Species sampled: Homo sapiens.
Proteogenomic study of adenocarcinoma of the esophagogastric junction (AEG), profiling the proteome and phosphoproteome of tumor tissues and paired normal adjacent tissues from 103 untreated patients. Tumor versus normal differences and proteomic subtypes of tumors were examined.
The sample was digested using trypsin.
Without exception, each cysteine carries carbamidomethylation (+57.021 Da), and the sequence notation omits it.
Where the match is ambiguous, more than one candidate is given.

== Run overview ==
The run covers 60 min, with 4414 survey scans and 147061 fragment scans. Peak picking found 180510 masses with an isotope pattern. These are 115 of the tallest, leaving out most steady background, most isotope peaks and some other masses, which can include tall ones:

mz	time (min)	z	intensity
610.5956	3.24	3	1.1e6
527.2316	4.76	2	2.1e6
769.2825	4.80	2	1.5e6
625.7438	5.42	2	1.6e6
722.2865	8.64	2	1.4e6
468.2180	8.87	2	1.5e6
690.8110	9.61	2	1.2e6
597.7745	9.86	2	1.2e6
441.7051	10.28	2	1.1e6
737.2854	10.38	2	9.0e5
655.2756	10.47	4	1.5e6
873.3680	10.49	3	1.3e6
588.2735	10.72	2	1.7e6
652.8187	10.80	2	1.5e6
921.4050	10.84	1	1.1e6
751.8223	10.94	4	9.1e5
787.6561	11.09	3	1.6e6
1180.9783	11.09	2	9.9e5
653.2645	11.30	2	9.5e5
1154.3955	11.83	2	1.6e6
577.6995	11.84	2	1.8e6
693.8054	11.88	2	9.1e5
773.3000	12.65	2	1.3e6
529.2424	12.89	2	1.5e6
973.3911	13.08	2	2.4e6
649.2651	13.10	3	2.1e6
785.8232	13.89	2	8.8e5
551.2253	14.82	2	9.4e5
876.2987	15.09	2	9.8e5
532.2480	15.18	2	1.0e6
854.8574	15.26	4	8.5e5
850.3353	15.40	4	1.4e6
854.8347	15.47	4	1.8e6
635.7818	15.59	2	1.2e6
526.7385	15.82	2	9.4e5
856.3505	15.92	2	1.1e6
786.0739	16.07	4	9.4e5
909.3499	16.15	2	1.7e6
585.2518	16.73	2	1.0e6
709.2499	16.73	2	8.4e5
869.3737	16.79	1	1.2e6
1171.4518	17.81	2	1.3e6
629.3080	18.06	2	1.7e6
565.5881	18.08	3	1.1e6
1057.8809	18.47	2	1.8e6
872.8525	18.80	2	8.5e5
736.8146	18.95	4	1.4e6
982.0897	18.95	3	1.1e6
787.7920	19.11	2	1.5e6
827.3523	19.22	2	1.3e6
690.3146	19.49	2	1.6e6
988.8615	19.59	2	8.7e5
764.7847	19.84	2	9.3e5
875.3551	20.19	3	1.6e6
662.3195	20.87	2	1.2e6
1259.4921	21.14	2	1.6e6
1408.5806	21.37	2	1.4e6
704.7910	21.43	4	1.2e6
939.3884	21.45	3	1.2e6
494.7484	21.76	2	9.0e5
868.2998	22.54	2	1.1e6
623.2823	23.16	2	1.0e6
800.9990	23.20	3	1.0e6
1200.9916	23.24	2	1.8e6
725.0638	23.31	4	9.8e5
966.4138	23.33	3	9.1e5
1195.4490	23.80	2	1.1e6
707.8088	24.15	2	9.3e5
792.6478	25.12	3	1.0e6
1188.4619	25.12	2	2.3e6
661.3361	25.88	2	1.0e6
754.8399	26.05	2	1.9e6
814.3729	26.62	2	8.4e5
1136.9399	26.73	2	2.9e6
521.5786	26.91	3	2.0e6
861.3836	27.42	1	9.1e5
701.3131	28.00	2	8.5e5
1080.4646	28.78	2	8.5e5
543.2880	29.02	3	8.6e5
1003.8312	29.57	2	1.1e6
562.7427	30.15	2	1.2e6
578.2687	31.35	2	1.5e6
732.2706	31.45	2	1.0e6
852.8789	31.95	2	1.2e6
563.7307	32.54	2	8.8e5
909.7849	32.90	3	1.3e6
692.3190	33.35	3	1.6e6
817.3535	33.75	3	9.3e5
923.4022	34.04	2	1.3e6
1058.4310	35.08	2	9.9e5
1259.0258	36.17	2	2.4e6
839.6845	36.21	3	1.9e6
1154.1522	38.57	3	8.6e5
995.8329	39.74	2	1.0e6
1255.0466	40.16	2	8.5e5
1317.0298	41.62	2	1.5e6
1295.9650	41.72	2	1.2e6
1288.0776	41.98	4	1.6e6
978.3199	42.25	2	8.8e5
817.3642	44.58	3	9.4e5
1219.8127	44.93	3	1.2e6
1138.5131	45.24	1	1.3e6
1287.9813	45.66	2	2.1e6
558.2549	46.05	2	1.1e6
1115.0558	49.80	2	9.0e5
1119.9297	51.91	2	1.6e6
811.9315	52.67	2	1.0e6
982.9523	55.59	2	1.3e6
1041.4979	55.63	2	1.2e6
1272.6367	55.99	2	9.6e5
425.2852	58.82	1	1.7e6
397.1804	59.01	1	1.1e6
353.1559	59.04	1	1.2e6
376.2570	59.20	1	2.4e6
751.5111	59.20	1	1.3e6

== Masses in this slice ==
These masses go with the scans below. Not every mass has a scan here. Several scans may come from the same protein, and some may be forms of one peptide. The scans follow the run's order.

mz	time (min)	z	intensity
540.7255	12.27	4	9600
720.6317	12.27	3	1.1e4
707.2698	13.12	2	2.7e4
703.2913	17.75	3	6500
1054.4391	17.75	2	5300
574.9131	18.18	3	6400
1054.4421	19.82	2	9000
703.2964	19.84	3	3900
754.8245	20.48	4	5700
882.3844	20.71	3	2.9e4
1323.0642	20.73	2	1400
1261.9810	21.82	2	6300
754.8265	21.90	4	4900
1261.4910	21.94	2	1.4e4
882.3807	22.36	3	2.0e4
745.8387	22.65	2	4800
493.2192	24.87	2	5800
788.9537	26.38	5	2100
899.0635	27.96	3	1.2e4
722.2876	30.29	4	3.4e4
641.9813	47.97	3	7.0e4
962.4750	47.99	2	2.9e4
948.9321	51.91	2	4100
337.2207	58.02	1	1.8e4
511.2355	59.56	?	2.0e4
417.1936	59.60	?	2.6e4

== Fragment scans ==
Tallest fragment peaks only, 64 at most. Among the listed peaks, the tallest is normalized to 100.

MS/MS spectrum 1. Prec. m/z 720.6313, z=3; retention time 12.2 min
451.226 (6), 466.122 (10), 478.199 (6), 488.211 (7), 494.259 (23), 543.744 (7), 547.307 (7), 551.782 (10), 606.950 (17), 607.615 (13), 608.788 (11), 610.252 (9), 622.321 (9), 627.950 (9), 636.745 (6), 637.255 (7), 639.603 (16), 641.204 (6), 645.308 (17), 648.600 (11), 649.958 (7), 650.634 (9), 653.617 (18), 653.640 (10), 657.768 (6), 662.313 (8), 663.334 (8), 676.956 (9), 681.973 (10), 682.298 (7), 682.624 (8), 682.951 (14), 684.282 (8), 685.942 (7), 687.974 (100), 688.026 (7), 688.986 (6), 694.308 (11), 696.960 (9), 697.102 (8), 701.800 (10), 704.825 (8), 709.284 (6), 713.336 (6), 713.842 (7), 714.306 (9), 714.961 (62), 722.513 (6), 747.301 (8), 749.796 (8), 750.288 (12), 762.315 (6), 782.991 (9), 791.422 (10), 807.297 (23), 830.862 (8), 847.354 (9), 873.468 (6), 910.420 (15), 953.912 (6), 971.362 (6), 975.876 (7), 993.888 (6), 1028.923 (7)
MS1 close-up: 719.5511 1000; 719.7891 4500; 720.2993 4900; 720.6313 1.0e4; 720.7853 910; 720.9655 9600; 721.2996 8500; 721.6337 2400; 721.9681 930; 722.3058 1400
Best candidate: NEQEHHAGGDS[Phospho]QKDIMQR (90%)
Source protein: N-acetylgalactosaminyltransferase 7 (GALNT7, Q86SF2)
Ions assigned:
* 547.31 = y4+
* 657.77 = y11++
* 639.60 = y16+++
* 682.62 = y17+++
* 749.80 = b13++
* 807.30 = b14++
* 645.31 = y5-NH3+
* 451.23 = y7-NH3++
* 494.26 = y8-H3PO4++
* 608.79 = y11-H3PO4++
* 684.28 = y12-H2O++
* 636.75 = b12-H3PO4++
* 687.97 = prec-H3PO4+++
* 714.96 = prec-NH3+++

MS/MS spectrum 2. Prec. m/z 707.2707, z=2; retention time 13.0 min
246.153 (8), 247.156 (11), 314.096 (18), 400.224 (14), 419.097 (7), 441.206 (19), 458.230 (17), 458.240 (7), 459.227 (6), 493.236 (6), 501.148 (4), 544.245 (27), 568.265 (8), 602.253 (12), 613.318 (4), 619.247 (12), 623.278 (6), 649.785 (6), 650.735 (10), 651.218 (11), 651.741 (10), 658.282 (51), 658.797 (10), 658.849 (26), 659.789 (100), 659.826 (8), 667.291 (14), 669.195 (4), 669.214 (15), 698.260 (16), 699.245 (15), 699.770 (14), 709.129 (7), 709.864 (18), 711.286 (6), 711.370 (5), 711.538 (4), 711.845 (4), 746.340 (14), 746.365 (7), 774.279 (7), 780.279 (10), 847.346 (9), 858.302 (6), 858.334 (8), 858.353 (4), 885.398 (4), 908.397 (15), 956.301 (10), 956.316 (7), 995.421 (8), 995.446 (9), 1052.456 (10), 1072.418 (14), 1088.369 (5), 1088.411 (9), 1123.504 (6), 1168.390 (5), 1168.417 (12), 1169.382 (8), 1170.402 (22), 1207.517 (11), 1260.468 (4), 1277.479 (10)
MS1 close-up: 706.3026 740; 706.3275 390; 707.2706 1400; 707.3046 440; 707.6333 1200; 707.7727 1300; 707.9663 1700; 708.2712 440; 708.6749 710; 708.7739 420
Best candidate: HGS[Phospho]GSYGTEPDAR (80%)
Source protein: BAR/IMD domain-containing adapter protein 2-like 2 (BAIAP2L2, Q6UXY1), if the peptide is right
Ions assigned:
* 246.15 = y2+
* 458.24 = y4+
* 908.40 = y8+
* 995.45 = y9+
* 1052.46 = y10+
* 419.10 = b4+
* 669.20 = b6+
* 956.32 = b9+
* 1168.39 = b11+
* 441.21 = y4-NH3+
* 858.33 = b9-H3PO4+
* 658.28 = prec-H3PO4++
* 698.26 = prec-H2O++

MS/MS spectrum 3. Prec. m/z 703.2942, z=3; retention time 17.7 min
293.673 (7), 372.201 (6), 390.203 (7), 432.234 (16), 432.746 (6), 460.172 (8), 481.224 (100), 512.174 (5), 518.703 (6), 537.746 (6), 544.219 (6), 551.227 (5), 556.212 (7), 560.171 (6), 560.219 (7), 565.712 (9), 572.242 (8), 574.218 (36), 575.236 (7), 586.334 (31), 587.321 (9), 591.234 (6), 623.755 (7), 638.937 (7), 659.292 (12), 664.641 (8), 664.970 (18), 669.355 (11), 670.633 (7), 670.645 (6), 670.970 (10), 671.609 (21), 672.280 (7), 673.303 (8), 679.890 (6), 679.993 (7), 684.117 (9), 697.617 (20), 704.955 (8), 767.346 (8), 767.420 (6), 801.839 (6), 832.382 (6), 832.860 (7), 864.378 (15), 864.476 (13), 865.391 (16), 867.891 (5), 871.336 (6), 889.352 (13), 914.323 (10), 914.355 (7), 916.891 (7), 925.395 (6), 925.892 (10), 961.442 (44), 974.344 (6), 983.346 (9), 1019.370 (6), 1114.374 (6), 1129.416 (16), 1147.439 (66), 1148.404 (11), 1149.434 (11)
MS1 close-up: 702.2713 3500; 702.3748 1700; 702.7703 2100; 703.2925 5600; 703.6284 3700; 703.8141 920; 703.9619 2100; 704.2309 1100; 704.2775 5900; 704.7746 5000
Best candidate: EEGEDKEDSQPPT[Phospho]PVSQR (90%)
Source protein: Zinc finger protein ubi-d4 (DPF2, Q92785)
Ions assigned:
* 390.20 = y3+
* 586.33 = y5+
* 293.67 = y5++
* 767.35 = y6+
* 864.38 = y7+
* 961.44 = y8+
* 481.22 = y8++
* 832.38 = y14++
* 925.40 = y16++
* 560.17 = b5+
* 1019.37 = b9+
* 1147.44 = b10+
* 574.22 = b10++
* 372.20 = y3-H2O+
* 669.36 = y6-H3PO4+
* 432.23 = y8-H3PO4++
* 916.89 = y16-NH3++
* 914.32 = b8-H2O+
* 1129.42 = b10-H2O+
* 565.71 = b10-NH3++
* 670.65 = prec-H3PO4+++
* 697.62 = prec-NH3+++
* 572.24 = int. PPT[Phospho]PV
* 925.89 = y16++ isotope

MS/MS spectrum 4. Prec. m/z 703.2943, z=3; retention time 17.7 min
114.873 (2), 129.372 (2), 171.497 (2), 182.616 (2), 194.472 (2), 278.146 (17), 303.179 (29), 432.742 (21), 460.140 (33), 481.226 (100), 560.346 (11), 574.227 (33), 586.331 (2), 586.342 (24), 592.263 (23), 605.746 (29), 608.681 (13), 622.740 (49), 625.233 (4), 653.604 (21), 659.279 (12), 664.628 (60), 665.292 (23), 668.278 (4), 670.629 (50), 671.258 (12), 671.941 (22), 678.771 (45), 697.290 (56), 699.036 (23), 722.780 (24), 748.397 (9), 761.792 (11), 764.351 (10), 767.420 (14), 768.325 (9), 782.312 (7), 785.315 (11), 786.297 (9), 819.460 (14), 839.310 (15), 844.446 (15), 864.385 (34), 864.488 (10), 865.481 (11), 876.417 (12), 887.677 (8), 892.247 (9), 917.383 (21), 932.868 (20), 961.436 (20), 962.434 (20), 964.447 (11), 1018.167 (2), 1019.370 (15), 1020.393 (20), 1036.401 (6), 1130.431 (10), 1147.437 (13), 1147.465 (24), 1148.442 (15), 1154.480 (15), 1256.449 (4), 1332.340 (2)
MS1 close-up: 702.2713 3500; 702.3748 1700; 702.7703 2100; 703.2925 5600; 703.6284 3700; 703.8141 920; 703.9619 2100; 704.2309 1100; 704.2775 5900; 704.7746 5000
Same neutral mass and time as scan 3, whose b9+, b10+, b10++, y5+, y7+, y8+ and y8++ recur. So this is probably the same peptide, although on its own this scan gives no match.
Best candidate: not identified

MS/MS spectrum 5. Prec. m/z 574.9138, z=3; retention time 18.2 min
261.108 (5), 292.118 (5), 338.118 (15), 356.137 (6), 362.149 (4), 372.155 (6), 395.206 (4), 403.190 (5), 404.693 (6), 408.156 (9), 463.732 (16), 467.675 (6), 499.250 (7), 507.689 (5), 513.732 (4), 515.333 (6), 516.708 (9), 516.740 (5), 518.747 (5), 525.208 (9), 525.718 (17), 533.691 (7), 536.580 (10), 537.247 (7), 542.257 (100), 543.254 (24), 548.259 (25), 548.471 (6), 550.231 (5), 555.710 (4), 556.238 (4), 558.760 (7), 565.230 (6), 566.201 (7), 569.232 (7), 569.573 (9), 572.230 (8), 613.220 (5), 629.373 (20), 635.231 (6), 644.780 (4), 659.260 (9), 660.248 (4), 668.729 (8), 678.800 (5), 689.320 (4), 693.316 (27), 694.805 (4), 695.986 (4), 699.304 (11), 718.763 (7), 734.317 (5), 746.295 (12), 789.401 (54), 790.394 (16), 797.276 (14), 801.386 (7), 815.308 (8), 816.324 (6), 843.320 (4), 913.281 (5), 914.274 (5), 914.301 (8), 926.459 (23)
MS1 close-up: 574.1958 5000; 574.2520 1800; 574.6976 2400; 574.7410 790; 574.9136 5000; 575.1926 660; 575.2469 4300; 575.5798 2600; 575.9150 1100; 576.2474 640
Best candidate: RT[Phospho]PMCAHCNQVIR (99%)
Source protein: PDZ and LIM domain protein 5 (PDLIM5, Q96HC4)
Ions assigned:
* 515.33 = y4+
* 629.37 = y5+
* 789.40 = y6+
* 395.21 = y6++
* 926.46 = y7+
* 463.73 = y7++
* 499.25 = y8++
* 644.78 = y10++
* 693.32 = y11++
* 338.12 = b2+
* 797.28 = b6+
* 467.68 = b7++
* 668.73 = b10++
* 699.30 = b6-H3PO4+
* 542.26 = prec-H3PO4+++
* 569.23 = prec-NH3+++

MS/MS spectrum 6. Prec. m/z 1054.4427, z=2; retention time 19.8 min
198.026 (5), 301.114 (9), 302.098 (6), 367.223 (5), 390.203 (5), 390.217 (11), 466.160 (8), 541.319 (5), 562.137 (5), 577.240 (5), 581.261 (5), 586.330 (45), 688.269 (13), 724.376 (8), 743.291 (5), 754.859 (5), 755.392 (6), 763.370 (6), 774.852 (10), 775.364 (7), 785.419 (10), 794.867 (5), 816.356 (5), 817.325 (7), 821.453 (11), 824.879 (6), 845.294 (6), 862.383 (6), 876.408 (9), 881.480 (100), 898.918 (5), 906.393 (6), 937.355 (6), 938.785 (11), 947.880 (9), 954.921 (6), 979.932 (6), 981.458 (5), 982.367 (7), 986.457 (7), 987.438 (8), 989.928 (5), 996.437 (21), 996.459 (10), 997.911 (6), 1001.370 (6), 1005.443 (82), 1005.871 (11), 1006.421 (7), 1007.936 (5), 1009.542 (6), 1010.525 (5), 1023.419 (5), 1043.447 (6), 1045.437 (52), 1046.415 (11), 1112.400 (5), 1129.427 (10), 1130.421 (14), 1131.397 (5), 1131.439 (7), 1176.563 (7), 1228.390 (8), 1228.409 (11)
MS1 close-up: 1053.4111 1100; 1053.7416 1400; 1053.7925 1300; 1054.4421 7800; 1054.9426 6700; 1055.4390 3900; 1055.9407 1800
Best candidate: EEGEDKEDS[Phospho]QPPTPVSQR (99%)
Source protein: Zinc finger protein ubi-d4 (DPF2, Q92785)
Ions assigned:
* 390.20 = y3+
* 586.33 = y5+
* 881.48 = y8+
* 1009.54 = y9+
* 1176.56 = y10+
* 774.85 = y13++
* 989.93 = y17++
* 688.27 = b6+
* 817.33 = b7+
* 876.41 = y16-H3PO4++
* 1001.37 = b9-H3PO4+
* 1129.43 = b10-H3PO4+
* 1005.44 = prec-H3PO4++
* 1045.44 = prec-H2O++
* 302.10 = int. GED

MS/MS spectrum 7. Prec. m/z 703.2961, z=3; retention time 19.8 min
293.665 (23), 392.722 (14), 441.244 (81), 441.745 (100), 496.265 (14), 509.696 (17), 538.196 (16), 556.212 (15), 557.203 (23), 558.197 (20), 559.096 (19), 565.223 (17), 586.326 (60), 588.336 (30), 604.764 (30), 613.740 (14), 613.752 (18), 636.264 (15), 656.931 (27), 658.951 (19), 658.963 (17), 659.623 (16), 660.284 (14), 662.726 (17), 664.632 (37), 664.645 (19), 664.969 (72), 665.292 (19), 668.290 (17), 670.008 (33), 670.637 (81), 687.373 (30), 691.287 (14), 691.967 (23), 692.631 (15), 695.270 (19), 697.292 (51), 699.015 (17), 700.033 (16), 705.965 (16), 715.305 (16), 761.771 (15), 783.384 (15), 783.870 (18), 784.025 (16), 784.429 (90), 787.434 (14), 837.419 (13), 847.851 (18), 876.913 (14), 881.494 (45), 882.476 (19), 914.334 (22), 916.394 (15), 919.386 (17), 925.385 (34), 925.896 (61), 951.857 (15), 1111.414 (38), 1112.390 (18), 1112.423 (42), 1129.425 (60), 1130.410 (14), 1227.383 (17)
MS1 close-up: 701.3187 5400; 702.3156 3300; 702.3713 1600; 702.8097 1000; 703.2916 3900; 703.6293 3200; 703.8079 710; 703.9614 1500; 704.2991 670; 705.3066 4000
Same precursor as scan 3, but 2 min later. A modification may sit on another residue here, which would move the fragments between the two sites. Recurring here: scan 3's y5+, y5++ and y16++.
Best candidate: EEGEDKEDS[Phospho]QPPTPVSQR (75%)
Source protein: Zinc finger protein ubi-d4 (DPF2, Q92785), if the peptide is right
Ions assigned:
* 586.33 = y5+
* 293.67 = y5++
* 687.37 = y6+
* 784.43 = y7+
* 392.72 = y7++
* 881.49 = y8+
* 441.24 = y8++
* 925.39 = y16++
* 660.28 = y17+++
* 1227.38 = b10+
* 662.73 = b11++
* 761.77 = b13++
* 496.27 = y9-H2O++
* 783.38 = y14-H3PO4++
* 916.39 = y16-H2O++
* 914.33 = b8-H2O+
* 1129.43 = b10-H3PO4+
* 565.22 = b10-H3PO4++
* 613.74 = b11-H3PO4++
* 670.64 = prec-H3PO4+++
* 697.29 = prec-H2O+++

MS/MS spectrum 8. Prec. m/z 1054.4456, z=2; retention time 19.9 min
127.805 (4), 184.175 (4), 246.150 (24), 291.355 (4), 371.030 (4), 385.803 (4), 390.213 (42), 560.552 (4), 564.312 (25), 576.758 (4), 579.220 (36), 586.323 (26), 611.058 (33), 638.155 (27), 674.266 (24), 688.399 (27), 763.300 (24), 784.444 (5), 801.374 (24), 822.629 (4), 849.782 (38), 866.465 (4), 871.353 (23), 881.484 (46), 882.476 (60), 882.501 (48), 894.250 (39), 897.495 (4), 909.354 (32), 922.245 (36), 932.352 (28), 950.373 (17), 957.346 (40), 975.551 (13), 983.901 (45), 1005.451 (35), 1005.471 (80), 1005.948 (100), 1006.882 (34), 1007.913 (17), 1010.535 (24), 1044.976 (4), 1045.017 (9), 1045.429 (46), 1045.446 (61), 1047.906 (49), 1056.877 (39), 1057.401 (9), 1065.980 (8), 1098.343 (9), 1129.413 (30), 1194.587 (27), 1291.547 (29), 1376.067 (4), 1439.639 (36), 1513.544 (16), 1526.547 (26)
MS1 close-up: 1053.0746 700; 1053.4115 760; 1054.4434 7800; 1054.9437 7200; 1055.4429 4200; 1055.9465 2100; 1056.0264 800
Same precursor as scan 6 and at about the same time. Recurring here: scan 6's y3+, y5+ and y8+.
Best candidate: EEGEDKEDS[Phospho]QPPTPVSQR (60%)
Source protein: Zinc finger protein ubi-d4 (DPF2, Q92785), if the peptide is right
Ions assigned:
* 390.21 = y3+
* 586.32 = y5+
* 784.44 = y7+
* 881.48 = y8+
* 1291.55 = y11+
* 932.35 = b8+
* 1129.41 = b10-H3PO4+
* 1005.45 = prec-H3PO4++
* 1045.45 = prec-H2O++

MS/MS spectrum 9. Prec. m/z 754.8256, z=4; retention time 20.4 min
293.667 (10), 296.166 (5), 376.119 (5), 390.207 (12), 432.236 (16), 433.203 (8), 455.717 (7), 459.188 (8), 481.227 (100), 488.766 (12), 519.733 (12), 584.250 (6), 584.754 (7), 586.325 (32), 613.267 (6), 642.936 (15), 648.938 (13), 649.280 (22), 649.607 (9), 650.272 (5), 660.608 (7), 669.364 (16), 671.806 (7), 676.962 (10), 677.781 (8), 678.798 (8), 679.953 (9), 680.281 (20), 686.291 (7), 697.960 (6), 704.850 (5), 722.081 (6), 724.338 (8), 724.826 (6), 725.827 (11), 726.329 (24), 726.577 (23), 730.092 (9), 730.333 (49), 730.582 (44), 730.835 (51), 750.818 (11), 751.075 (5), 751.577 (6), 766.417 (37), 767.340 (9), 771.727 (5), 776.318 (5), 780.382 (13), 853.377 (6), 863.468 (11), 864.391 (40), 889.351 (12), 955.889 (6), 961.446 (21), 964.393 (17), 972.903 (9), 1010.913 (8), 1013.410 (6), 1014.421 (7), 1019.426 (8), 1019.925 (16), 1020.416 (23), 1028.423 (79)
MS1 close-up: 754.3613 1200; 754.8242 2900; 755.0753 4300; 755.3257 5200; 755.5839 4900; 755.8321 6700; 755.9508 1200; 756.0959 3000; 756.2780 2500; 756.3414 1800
Compared with scan 3, the neutral mass is about 908.41 Da heavier. Shared peaks include scan 3's y3+, y5+, y5++, y6+, y7+, y8+ and y8++. Moved by the same mass, divided by the ion's charge: that scan's b10++ to 1028.42 (b18++ here).
Best candidate: YAHSHLAEEEGEDKEDSQPPT[Phospho]PVSQR (90%)
Source protein: Zinc finger protein ubi-d4 (DPF2, Q92785)
Ions assigned:
* 390.21 = y3+
* 586.33 = y5+
* 293.67 = y5++
* 767.34 = y6+
* 864.39 = y7+
* 961.45 = y8+
* 481.23 = y8++
* 780.38 = b7+
* 519.73 = b9++
* 584.25 = b10++
* 964.39 = b17++
* 1028.42 = b18++
* 669.36 = y6-H3PO4+
* 766.42 = y7-H3PO4+
* 863.47 = y8-H3PO4+
* 432.24 = y8-H3PO4++
* 955.89 = b17-NH3++
* 1019.43 = b18-H2O++
* 730.33 = prec-H3PO4++++
* 584.75 = b10++ isotope
* 730.58 = prec-H3PO4++++ isotope
* 730.84 = prec-H3PO4++++ 2nd isotope
* 1019.93 = b18-H2O++ isotope

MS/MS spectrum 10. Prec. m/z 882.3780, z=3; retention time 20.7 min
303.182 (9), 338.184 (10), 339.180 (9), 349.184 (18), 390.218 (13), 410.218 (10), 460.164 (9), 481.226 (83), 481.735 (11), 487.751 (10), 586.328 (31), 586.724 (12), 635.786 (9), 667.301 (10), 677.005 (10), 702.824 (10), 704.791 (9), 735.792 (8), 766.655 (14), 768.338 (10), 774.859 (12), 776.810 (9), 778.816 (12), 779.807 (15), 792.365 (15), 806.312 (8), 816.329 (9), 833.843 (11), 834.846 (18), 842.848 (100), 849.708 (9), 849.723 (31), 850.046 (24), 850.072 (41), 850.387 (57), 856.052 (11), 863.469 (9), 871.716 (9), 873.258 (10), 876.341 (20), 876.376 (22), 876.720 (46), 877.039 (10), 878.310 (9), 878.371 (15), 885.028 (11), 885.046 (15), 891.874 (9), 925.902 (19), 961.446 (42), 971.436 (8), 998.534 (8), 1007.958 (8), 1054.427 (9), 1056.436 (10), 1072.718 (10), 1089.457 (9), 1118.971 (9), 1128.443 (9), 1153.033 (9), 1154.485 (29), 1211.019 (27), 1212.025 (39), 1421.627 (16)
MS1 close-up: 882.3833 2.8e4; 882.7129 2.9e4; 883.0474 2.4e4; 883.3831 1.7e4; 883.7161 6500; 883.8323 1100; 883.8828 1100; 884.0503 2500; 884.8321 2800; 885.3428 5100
Against scan 9, this peptide measures about 371.16 Da lighter. The peaks in common include that scan's y5+, y8+ and y8++. Moved by the same mass, divided by the ion's charge: scan 9's b17++ to 778.82 (b14++ here), b18++ to 842.85 (b15++ here).
Best candidate: SHLAEEEGEDKEDSQPPT[Phospho]PVSQR (90%)
Source protein: Zinc finger protein ubi-d4 (DPF2, Q92785)
Ions assigned:
* 586.33 = y5+
* 961.45 = y8+
* 481.23 = y8++
* 774.86 = y13++
* 1054.43 = y18++
* 1118.97 = y19++
* 1154.49 = y20++
* 1211.02 = y21++
* 338.18 = b3+
* 667.30 = b6+
* 778.82 = b14++
* 842.85 = b15++
* 863.47 = y8-H3PO4+
* 833.84 = b15-H2O++
* 849.72 = prec-H3PO4+++
* 876.38 = prec-H2O+++
* 460.16 = int. EDSQ

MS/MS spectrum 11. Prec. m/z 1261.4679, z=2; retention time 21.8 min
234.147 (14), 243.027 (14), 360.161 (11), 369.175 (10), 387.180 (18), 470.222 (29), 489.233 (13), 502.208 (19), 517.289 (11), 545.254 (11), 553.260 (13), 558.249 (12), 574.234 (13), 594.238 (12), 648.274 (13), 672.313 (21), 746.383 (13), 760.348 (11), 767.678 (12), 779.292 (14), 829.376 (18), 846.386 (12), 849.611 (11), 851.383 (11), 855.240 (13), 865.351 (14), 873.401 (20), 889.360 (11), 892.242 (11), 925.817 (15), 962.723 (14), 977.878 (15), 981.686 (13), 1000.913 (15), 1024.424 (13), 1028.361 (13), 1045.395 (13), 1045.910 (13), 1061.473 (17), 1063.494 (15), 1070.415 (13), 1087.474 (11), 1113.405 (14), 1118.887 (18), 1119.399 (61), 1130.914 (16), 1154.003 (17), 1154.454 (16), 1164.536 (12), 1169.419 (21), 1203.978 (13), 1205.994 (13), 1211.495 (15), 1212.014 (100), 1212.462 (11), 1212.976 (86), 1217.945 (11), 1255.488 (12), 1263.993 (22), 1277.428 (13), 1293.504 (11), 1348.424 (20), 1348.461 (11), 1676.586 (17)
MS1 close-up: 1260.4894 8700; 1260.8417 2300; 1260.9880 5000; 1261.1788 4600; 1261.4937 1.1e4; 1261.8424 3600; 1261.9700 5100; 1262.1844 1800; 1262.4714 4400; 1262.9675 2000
Best candidate: SPTPSTTSSPCASEADS[Phospho]GEEECR (80%) or SPTPSTTSSPCAS[Phospho]EADSGEEECR (10%)
Source protein: Protein phosphatase Slingshot homolog 2 (SSH2, Q76I76)
Ions assigned, assuming the first:
* 779.29 = y6+
* 1348.42 = y11+
* 925.82 = y16++
* 1118.89 = y20++
* 1169.42 = y21++
* 1217.95 = y22++
* 470.22 = b5+
* 672.31 = b7+
* 846.39 = b9+
* 977.88 = y18-H3PO4++
* 553.26 = b6-H2O+
* 1212.46 = prec-H3PO4++

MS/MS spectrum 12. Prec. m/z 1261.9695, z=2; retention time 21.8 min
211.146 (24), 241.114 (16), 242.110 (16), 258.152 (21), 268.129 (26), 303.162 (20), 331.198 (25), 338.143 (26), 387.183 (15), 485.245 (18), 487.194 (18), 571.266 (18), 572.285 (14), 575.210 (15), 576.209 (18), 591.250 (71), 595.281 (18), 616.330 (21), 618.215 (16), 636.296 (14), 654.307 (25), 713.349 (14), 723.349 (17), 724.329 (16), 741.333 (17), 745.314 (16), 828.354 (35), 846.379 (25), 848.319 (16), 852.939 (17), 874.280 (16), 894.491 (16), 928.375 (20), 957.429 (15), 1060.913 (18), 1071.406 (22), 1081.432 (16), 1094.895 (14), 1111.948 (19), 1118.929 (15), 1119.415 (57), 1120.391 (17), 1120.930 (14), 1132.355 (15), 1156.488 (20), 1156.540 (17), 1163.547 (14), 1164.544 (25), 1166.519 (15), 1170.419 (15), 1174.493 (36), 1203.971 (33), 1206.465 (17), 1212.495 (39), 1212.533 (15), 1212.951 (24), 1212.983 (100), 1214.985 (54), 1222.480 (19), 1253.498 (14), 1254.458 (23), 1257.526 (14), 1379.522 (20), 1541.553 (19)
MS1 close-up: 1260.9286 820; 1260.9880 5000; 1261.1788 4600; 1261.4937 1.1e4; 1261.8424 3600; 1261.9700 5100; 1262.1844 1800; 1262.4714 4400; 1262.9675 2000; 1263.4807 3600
Best candidate: none found

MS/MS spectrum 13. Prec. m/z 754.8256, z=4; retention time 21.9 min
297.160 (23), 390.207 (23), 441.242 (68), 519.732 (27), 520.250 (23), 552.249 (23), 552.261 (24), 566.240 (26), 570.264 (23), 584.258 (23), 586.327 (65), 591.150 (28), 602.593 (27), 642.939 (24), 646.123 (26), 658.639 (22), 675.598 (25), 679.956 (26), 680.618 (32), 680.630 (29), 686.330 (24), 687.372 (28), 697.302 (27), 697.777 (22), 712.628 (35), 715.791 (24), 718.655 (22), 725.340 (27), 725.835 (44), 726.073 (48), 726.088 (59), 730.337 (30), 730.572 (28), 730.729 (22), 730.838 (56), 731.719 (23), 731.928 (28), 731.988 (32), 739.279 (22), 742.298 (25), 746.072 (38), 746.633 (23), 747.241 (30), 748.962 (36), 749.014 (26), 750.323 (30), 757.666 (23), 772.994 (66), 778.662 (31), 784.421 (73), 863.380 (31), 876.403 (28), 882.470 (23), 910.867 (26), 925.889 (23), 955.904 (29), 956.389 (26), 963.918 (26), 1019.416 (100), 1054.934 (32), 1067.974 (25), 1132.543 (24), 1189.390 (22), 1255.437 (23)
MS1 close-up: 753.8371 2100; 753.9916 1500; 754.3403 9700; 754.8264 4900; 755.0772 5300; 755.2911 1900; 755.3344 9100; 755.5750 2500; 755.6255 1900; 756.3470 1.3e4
Same precursor as scan 9. A modification may sit on another residue here, which would move the fragments between the two sites. Shared peaks include scan 9's b9++, b10++, y3+ and y5+.
Best candidate: YAHSHLAEEEGEDKEDS[Phospho]QPPTPVSQR (85%) or YAHS[Phospho]HLAEEEGEDKEDSQPPTPVSQR (5%)
Source protein: Zinc finger protein ubi-d4 (DPF2, Q92785)
Ions assigned, assuming the first:
* 390.21 = y3+
* 586.33 = y5+
* 687.37 = y6+
* 784.42 = y7+
* 441.24 = y8++
* 519.73 = b9++
* 584.26 = b10++
* 876.40 = y16-H3PO4++
* 1019.42 = b18-H3PO4++
* 750.32 = prec-H2O++++

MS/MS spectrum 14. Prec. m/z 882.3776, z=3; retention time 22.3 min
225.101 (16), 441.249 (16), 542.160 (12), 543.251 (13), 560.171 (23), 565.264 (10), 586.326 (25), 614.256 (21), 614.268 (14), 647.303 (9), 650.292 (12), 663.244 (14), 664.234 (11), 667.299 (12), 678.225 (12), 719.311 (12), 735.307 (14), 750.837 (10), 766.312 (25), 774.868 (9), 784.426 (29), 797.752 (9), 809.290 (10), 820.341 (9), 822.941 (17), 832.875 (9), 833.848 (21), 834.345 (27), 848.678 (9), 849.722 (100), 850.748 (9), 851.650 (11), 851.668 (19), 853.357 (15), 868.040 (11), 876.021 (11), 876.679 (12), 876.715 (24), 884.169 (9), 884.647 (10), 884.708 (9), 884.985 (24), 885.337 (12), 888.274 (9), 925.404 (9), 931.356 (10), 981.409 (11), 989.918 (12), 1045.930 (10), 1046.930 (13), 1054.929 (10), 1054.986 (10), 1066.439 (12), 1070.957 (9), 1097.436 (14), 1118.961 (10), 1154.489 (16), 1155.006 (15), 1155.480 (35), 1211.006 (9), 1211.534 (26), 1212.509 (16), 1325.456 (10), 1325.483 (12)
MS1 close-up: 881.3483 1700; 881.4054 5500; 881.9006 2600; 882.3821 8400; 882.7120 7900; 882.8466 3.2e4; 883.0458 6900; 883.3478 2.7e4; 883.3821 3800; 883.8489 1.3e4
The same precursor as scan 10, but 2 min later. A modification may sit on another residue here, which would move the fragments between the two sites. Shared peaks include scan 10's b6+, y5+, y13++, y19++, y20++ and y21++.
Best candidate: SHLAEEEGEDKEDS[Phospho]QPPTPVSQR (99%)
Source protein: Zinc finger protein ubi-d4 (DPF2, Q92785)
Ions assigned:
* 586.33 = y5+
* 784.43 = y7+
* 441.25 = y8++
* 774.87 = y13++
* 925.40 = y16++
* 989.92 = y17++
* 1118.96 = y19++
* 1154.49 = y20++
* 1211.01 = y21++
* 225.10 = b2+
* 667.30 = b6+
* 853.36 = b8+
* 1097.44 = b10+
* 735.31 = b13++
* 931.36 = b16++
* 1045.93 = y18-NH3++
* 833.85 = b15-H3PO4++
* 981.41 = b18-H3PO4++
* 849.72 = prec-H3PO4+++
* 876.72 = prec-NH3+++
* 834.35 = b15-H3PO4++ isotope

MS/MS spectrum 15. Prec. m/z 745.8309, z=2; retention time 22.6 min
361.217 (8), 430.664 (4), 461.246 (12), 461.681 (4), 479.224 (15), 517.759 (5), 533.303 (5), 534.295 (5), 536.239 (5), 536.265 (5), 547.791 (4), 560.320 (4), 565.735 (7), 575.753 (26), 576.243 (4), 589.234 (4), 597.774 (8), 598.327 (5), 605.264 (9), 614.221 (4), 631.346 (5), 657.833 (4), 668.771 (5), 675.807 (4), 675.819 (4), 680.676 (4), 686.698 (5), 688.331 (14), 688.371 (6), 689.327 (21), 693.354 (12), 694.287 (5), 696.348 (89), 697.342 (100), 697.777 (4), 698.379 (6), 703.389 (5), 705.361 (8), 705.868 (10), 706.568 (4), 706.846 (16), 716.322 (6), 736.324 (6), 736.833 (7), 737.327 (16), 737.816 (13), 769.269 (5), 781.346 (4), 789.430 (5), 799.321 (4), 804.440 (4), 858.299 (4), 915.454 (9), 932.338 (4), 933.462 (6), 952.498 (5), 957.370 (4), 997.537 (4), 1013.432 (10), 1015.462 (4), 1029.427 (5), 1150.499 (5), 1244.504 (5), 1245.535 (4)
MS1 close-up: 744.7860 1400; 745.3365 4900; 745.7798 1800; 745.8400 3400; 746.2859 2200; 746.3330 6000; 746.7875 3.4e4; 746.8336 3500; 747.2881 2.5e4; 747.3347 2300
Best candidate: no reliable match

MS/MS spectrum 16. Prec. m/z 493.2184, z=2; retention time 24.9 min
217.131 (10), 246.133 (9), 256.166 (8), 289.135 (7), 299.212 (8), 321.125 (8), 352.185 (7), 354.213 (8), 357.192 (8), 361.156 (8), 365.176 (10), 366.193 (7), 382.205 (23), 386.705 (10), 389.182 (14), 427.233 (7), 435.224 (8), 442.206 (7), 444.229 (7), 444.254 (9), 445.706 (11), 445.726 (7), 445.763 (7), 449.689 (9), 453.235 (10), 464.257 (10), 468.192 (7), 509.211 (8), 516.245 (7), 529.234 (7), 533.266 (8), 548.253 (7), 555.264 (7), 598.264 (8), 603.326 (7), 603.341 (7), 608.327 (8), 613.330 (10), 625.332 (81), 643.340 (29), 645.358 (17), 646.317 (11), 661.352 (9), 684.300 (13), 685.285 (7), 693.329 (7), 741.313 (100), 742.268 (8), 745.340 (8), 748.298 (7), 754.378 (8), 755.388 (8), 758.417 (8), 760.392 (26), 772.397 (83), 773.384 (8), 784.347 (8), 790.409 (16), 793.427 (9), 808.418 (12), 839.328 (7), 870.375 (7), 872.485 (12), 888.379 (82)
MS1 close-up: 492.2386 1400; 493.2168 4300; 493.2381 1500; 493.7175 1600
Best candidate: PFGSVSS[Phospho]PK (75%) or PFGSVS[Phospho]SPK (25%)
Source protein: PDZ and LIM domain protein 5 (PDLIM5, Q96HC4)
Ions assigned, assuming the first:
* 684.30 = y6+
* 741.31 = y7+
* 888.38 = y8+
* 389.18 = b4+
* 742.27 = b7+
* 839.33 = b8+
* 643.34 = y7-H3PO4+
* 790.41 = y8-H3PO4+
* 870.38 = y8-H2O+
* 217.13 = a2+
* 444.23 = prec-H3PO4++

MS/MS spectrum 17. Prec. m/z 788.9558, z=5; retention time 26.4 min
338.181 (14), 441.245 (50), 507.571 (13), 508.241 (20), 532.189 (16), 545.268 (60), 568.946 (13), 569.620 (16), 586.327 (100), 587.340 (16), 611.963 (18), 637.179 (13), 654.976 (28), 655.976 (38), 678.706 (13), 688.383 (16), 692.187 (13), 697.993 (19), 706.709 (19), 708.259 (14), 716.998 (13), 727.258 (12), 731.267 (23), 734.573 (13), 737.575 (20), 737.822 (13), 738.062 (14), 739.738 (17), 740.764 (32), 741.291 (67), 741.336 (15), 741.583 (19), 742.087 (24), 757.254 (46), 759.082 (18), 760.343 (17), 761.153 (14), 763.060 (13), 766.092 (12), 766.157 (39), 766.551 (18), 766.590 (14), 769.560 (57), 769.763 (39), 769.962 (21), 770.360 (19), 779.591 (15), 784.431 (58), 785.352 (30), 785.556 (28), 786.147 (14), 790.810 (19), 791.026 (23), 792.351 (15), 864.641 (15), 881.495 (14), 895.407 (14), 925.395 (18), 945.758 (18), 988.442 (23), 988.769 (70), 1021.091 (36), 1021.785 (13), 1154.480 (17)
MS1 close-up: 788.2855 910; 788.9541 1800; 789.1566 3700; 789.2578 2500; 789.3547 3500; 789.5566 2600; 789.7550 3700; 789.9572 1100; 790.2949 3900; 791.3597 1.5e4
Best candidate: NRPGLSYHYAHSHLAEEEGEDKEDS[Phospho]QPPTPVSQR (45%) or NRPGLSY[Phospho]HYAHSHLAEEEGEDKEDSQPPTPVSQR (20%) or NRPGLSYHY[Phospho]AHSHLAEEEGEDKEDSQPPTPVSQR (15%) or NRPGLS[Phospho]YHYAHSHLAEEEGEDKEDSQPPTPVSQR (5%)
Source protein: Zinc finger protein ubi-d4 (DPF2, Q92785)
Ions assigned, assuming the first:
* 586.33 = y5+
* 784.43 = y7+
* 881.50 = y8+
* 441.25 = y8++
* 925.40 = y16++
* 1154.48 = y20++
* 507.57 = b13+++
* 545.27 = b14+++
* 568.95 = b15+++
* 611.96 = b16+++
* 654.98 = b17+++
* 697.99 = b18+++
* 717.00 = b19+++
* 785.35 = prec-H2O^5
* 785.56 = prec-NH3^5
* 338.18 = int. SHL

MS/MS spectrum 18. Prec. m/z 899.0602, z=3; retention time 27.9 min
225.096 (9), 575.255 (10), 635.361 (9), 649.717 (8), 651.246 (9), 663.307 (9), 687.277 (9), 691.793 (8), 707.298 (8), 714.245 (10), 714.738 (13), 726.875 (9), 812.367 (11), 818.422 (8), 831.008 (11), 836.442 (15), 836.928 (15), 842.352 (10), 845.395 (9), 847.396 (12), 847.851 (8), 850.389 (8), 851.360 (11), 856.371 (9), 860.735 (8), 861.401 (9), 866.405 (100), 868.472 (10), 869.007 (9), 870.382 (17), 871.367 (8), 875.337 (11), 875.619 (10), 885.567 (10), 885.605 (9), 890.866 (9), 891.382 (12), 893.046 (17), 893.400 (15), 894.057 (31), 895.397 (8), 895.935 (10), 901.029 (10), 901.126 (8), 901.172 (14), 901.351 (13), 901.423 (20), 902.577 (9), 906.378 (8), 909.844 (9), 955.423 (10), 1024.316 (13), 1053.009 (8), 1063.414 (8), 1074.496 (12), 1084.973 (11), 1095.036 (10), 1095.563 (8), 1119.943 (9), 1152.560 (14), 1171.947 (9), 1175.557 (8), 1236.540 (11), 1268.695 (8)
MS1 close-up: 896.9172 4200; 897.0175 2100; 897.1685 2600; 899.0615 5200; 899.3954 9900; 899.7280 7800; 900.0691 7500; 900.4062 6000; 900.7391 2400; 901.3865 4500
Best candidate: S[Phospho]HSDSDLSDHHEPICKPGLELNK (55%) or SHS[Phospho]DSDLSDHHEPICKPGLELNK (30%)
Source protein: Protein phosphatase Slingshot homolog 2 (SSH2, Q76I76)
Ions assigned, assuming the first:
* 1268.70 = y11+
* 836.44 = y14++
* 1095.04 = y19++
* 1152.56 = y20++
* 1024.32 = b9+
* 649.72 = b11++
* 714.25 = b12++
* 1063.41 = b10-H3PO4+
* 866.41 = prec-H3PO4+++
* 893.05 = prec-H2O+++
* 893.40 = prec-NH3+++

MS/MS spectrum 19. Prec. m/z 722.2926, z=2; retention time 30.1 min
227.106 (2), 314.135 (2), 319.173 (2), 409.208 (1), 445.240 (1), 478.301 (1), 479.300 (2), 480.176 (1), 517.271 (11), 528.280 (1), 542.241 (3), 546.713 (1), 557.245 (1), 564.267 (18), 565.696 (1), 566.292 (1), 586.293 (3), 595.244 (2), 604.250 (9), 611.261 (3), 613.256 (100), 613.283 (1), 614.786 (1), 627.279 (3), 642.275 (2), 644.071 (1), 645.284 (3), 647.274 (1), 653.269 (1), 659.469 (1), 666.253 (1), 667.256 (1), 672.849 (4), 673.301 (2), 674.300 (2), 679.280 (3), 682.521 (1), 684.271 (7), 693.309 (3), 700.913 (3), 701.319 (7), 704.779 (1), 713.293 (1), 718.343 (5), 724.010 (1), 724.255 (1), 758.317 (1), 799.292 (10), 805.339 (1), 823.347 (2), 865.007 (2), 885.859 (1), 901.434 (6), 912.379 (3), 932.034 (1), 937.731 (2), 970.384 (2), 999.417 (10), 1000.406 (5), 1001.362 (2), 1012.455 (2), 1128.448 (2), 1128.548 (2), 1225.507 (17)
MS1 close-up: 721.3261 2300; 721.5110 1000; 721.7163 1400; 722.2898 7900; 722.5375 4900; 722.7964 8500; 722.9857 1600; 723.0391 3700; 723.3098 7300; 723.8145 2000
Best candidate: SMPESLDS[Phospho]PTSGR (99%)
Source protein: PDZ and LIM domain protein 5 (PDLIM5, Q96HC4)
Ions assigned:
* 319.17 = y3+
* 517.27 = y5+
* 684.27 = y6+
* 799.29 = y7+
* 912.38 = y8+
* 999.42 = y9+
* 1128.45 = y10+
* 1225.51 = y11+
* 613.26 = y11++
* 645.28 = b6+
* 586.29 = y6-H3PO4+
* 666.25 = y6-H2O+
* 667.26 = y6-NH3+
* 701.32 = y7-H3PO4+
* 901.43 = y9-H3PO4+
* 564.27 = y11-H3PO4++
* 604.25 = y11-H2O++
* 627.28 = b6-H2O+
* 673.30 = prec-H3PO4++
* 713.29 = prec-H2O++
* 314.14 = int. PES
* 542.24 = int. PESLD

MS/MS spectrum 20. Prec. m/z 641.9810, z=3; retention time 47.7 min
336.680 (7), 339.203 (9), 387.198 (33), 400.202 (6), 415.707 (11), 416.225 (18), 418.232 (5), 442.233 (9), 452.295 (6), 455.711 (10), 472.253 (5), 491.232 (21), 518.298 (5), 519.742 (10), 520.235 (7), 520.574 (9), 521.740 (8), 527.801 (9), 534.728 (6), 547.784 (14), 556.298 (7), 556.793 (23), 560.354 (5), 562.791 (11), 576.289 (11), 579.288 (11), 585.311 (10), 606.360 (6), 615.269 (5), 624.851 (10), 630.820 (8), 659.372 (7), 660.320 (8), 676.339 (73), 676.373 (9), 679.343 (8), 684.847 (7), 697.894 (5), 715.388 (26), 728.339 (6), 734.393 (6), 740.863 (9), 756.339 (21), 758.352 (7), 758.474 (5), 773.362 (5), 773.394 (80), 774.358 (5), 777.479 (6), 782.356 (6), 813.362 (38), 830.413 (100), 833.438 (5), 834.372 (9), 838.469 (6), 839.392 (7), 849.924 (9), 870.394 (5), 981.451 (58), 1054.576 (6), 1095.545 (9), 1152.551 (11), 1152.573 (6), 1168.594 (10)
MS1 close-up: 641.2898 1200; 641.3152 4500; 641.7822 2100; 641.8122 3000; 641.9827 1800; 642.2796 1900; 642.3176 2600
Best candidate: AHS[Phospho]PGLLGPALGPPYPSGR (99%)
Source protein: BAR/IMD domain-containing adapter protein 2-like 2 (BAIAP2L2, Q6UXY1)
Ions assigned:
* 416.23 = y4+
* 579.29 = y5+
* 676.34 = y6+
* 773.39 = y7+
* 387.20 = y7++
* 830.41 = y8+
* 415.71 = y8++
* 472.25 = y9++
* 556.30 = y11++
* 1168.59 = y12+
* 697.89 = y14++
* 756.34 = b7+
* 813.36 = b8+
* 455.71 = b9++
* 981.45 = b10+
* 491.23 = b10++
* 576.29 = b12++
* 849.92 = y17-NH3++
* 715.39 = b8-H3PO4+
* 339.20 = int. LGPA

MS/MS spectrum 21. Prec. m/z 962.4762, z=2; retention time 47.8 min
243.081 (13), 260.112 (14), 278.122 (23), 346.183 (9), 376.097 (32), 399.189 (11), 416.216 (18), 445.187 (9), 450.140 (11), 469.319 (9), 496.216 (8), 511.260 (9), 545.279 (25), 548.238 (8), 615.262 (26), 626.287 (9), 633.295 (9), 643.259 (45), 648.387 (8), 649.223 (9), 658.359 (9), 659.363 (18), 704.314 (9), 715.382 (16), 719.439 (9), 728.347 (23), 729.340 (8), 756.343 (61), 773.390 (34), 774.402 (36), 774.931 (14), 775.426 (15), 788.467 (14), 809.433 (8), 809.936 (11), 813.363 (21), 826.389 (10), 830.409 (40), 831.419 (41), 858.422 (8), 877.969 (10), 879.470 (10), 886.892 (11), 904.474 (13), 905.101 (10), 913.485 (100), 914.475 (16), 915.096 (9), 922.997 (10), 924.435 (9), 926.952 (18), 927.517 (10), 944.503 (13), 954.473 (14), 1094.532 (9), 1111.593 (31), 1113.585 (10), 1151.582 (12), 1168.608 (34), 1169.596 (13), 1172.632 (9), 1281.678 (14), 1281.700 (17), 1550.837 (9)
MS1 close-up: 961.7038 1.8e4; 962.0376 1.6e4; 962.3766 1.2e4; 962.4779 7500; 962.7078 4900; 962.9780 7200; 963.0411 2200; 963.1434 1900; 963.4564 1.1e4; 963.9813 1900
Same neutral mass as scan 20, at another charge and at about the same time. Shared peaks include scan 20's b7+, b8+, y7+, y8+ and y12+.
Best candidate: AHS[Phospho]PGLLGPALGPPYPSGR (90%)
Source protein: BAR/IMD domain-containing adapter protein 2-like 2 (BAIAP2L2, Q6UXY1)
Ions assigned:
* 773.39 = y7+
* 830.41 = y8+
* 1111.59 = y11+
* 1168.61 = y12+
* 1281.70 = y13+
* 774.93 = y16++
* 858.42 = y17++
* 926.95 = y18++
* 376.10 = b3+
* 643.26 = b6+
* 756.34 = b7+
* 813.36 = b8+
* 1094.53 = b11+
* 1151.58 = b12+
* 809.43 = y17-H3PO4++
* 877.97 = y18-H3PO4++
* 278.12 = b3-H3PO4+
* 545.28 = b6-H3PO4+
* 658.36 = b7-H3PO4+
* 715.38 = b8-H3PO4+
* 615.26 = a6+
* 728.35 = a7+
* 913.49 = prec-H3PO4++
* 775.43 = y16++ isotope
* 809.94 = y17-H3PO4++ isotope
* 831.42 = y8+ isotope

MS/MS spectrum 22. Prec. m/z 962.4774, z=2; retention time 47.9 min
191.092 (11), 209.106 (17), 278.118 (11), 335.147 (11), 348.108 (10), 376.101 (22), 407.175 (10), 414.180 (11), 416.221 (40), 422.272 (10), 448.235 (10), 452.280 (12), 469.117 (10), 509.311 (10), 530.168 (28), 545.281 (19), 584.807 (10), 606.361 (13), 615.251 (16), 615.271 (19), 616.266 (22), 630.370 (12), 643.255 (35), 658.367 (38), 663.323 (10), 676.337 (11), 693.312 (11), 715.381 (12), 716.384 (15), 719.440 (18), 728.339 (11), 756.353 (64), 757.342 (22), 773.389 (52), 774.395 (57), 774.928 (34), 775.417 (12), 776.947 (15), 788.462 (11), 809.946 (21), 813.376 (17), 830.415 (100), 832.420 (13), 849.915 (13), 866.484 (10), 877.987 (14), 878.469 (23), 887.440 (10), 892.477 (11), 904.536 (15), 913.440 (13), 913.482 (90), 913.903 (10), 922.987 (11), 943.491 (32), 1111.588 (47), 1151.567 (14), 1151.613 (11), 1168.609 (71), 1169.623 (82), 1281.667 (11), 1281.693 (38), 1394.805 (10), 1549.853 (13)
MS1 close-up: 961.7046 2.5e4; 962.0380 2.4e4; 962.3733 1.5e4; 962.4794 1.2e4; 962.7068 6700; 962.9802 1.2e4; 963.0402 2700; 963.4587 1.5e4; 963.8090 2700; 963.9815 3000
The same precursor as scan 21 and at about the same time. Shared peaks include that scan's b8+, b12+, y7+, y8+, y11+, y12+, y13+ and y16++.
Best candidate: AHS[Phospho]PGLLGPALGPPYPSGR (99%)
Source protein: BAR/IMD domain-containing adapter protein 2-like 2 (BAIAP2L2, Q6UXY1)
Ions assigned:
* 416.22 = y4+
* 676.34 = y6+
* 773.39 = y7+
* 830.42 = y8+
* 943.49 = y9+
* 1111.59 = y11+
* 1168.61 = y12+
* 584.81 = y12++
* 1281.69 = y13+
* 1394.81 = y14+
* 774.93 = y16++
* 209.11 = b2+
* 376.10 = b3+
* 530.17 = b5+
* 643.26 = b6+
* 756.35 = b7+
* 813.38 = b8+
* 1151.57 = b12+
* 849.92 = y17-NH3++
* 877.99 = y18-H3PO4++
* 191.09 = b2-H2O+
* 545.28 = b6-H3PO4+
* 658.37 = b7-H3PO4+
* 715.38 = b8-H3PO4+
* 348.11 = a3+
* 913.48 = prec-H3PO4++

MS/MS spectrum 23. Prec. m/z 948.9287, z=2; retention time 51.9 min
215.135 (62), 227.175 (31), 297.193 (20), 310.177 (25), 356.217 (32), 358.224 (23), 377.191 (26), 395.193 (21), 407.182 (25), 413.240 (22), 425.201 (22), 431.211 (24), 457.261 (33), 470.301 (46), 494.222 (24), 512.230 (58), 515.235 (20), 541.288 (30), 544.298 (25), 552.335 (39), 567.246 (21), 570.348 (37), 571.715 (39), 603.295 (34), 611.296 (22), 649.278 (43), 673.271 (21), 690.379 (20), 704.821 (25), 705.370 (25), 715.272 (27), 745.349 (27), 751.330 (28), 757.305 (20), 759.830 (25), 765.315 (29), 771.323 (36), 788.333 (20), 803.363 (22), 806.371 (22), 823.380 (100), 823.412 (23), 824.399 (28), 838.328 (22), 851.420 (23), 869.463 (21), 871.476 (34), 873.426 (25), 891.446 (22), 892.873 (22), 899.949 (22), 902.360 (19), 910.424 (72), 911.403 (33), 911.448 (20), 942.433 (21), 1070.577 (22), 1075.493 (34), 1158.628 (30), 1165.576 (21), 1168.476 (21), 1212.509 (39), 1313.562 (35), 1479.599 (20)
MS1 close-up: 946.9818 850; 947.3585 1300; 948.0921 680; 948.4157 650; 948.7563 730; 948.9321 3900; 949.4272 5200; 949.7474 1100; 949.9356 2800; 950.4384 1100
Best candidate: LLELT[Phospho]SSYSPDVSDYK (35%) or LLELTS[Phospho]SYSPDVSDYK (30%) or LLELTSS[Phospho]YSPDVSDYK (25%)
Source protein: Coilin (COIL, P38432)
Ions assigned, assuming the first:
* 310.18 = y2+
* 425.20 = y3+
* 512.23 = y4+
* 611.30 = y5+
* 823.38 = y7+
* 910.42 = y8+
* 771.32 = y13++
* 227.18 = b2+
* 356.22 = b3+
* 494.22 = y4-H2O+
* 552.34 = b5-H3PO4+
* 806.37 = b7-H2O+
* 899.95 = prec-H3PO4++

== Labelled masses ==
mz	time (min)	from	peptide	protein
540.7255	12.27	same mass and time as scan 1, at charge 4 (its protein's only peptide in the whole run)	NEQEHHAGGDS[Phospho]QKDIMQR	GALNT7 (rests on one peptide)
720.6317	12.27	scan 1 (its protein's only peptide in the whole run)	NEQEHHAGGDS[Phospho]QKDIMQR	GALNT7 (rests on one peptide)
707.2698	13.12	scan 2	HGS[Phospho]GSYGTEPDAR (uncertain)	BAIAP2L2, if the peptide is right
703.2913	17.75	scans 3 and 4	EEGEDKEDSQPPT[Phospho]PVSQR	DPF2
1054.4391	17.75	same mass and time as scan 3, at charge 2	EEGEDKEDSQPPT[Phospho]PVSQR	DPF2
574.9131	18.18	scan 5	RT[Phospho]PMCAHCNQVIR	PDLIM5
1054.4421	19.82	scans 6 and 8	EEGEDKEDS[Phospho]QPPTPVSQR	DPF2
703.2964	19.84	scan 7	EEGEDKEDS[Phospho]QPPTPVSQR (uncertain)	DPF2, if the peptide is right
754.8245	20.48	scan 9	YAHSHLAEEEGEDKEDSQPPT[Phospho]PVSQR	DPF2
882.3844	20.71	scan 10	SHLAEEEGEDKEDSQPPT[Phospho]PVSQR	DPF2
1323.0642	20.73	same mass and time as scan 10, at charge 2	SHLAEEEGEDKEDSQPPT[Phospho]PVSQR	DPF2
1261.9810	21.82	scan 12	unknown	-
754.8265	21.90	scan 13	YAHSHLAEEEGEDKEDS[Phospho]QPPTPVSQR (site uncertain)	DPF2
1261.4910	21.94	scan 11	SPTPSTTSSPCASEADS[Phospho]GEEECR (site uncertain)	SSH2
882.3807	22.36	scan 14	SHLAEEEGEDKEDS[Phospho]QPPTPVSQR	DPF2
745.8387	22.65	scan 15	unknown	-
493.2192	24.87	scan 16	PFGSVSS[Phospho]PK (site uncertain)	PDLIM5
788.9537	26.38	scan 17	NRPGLSYHYAHSHLAEEEGEDKEDS[Phospho]QPPTPVSQR (site uncertain)	DPF2
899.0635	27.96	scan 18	S[Phospho]HSDSDLSDHHEPICKPGLELNK (site uncertain)	SSH2
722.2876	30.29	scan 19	SMPESLDS[Phospho]PTSGR	PDLIM5
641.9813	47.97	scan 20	AHS[Phospho]PGLLGPALGPPYPSGR	BAIAP2L2
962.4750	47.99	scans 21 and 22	AHS[Phospho]PGLLGPALGPPYPSGR	BAIAP2L2
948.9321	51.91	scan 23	LLELT[Phospho]SSYSPDVSDYK (site uncertain)	COIL
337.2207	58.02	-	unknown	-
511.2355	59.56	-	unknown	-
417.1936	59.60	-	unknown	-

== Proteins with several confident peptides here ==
- Scans 3, 6, 9, 10, 13, 14 and 17: 4 peptides of Zinc finger protein ubi-d4 (DPF2, Q92785). These scans cover residues 220-253 of its 391 residues. Scans 7 and 8 may belong here too.
- Scans 5, 16 and 19: 3 peptides of PDZ and LIM domain protein 5 (PDLIM5, Q96HC4). These scans cover residues 131-139, 325-337 and 416-428 of its 596 residues.
- Scans 11 and 18: 2 peptides of Protein phosphatase Slingshot homolog 2 (SSH2, Q76I76). These scans cover residues 9-31 and 459-481 of its 1423 residues.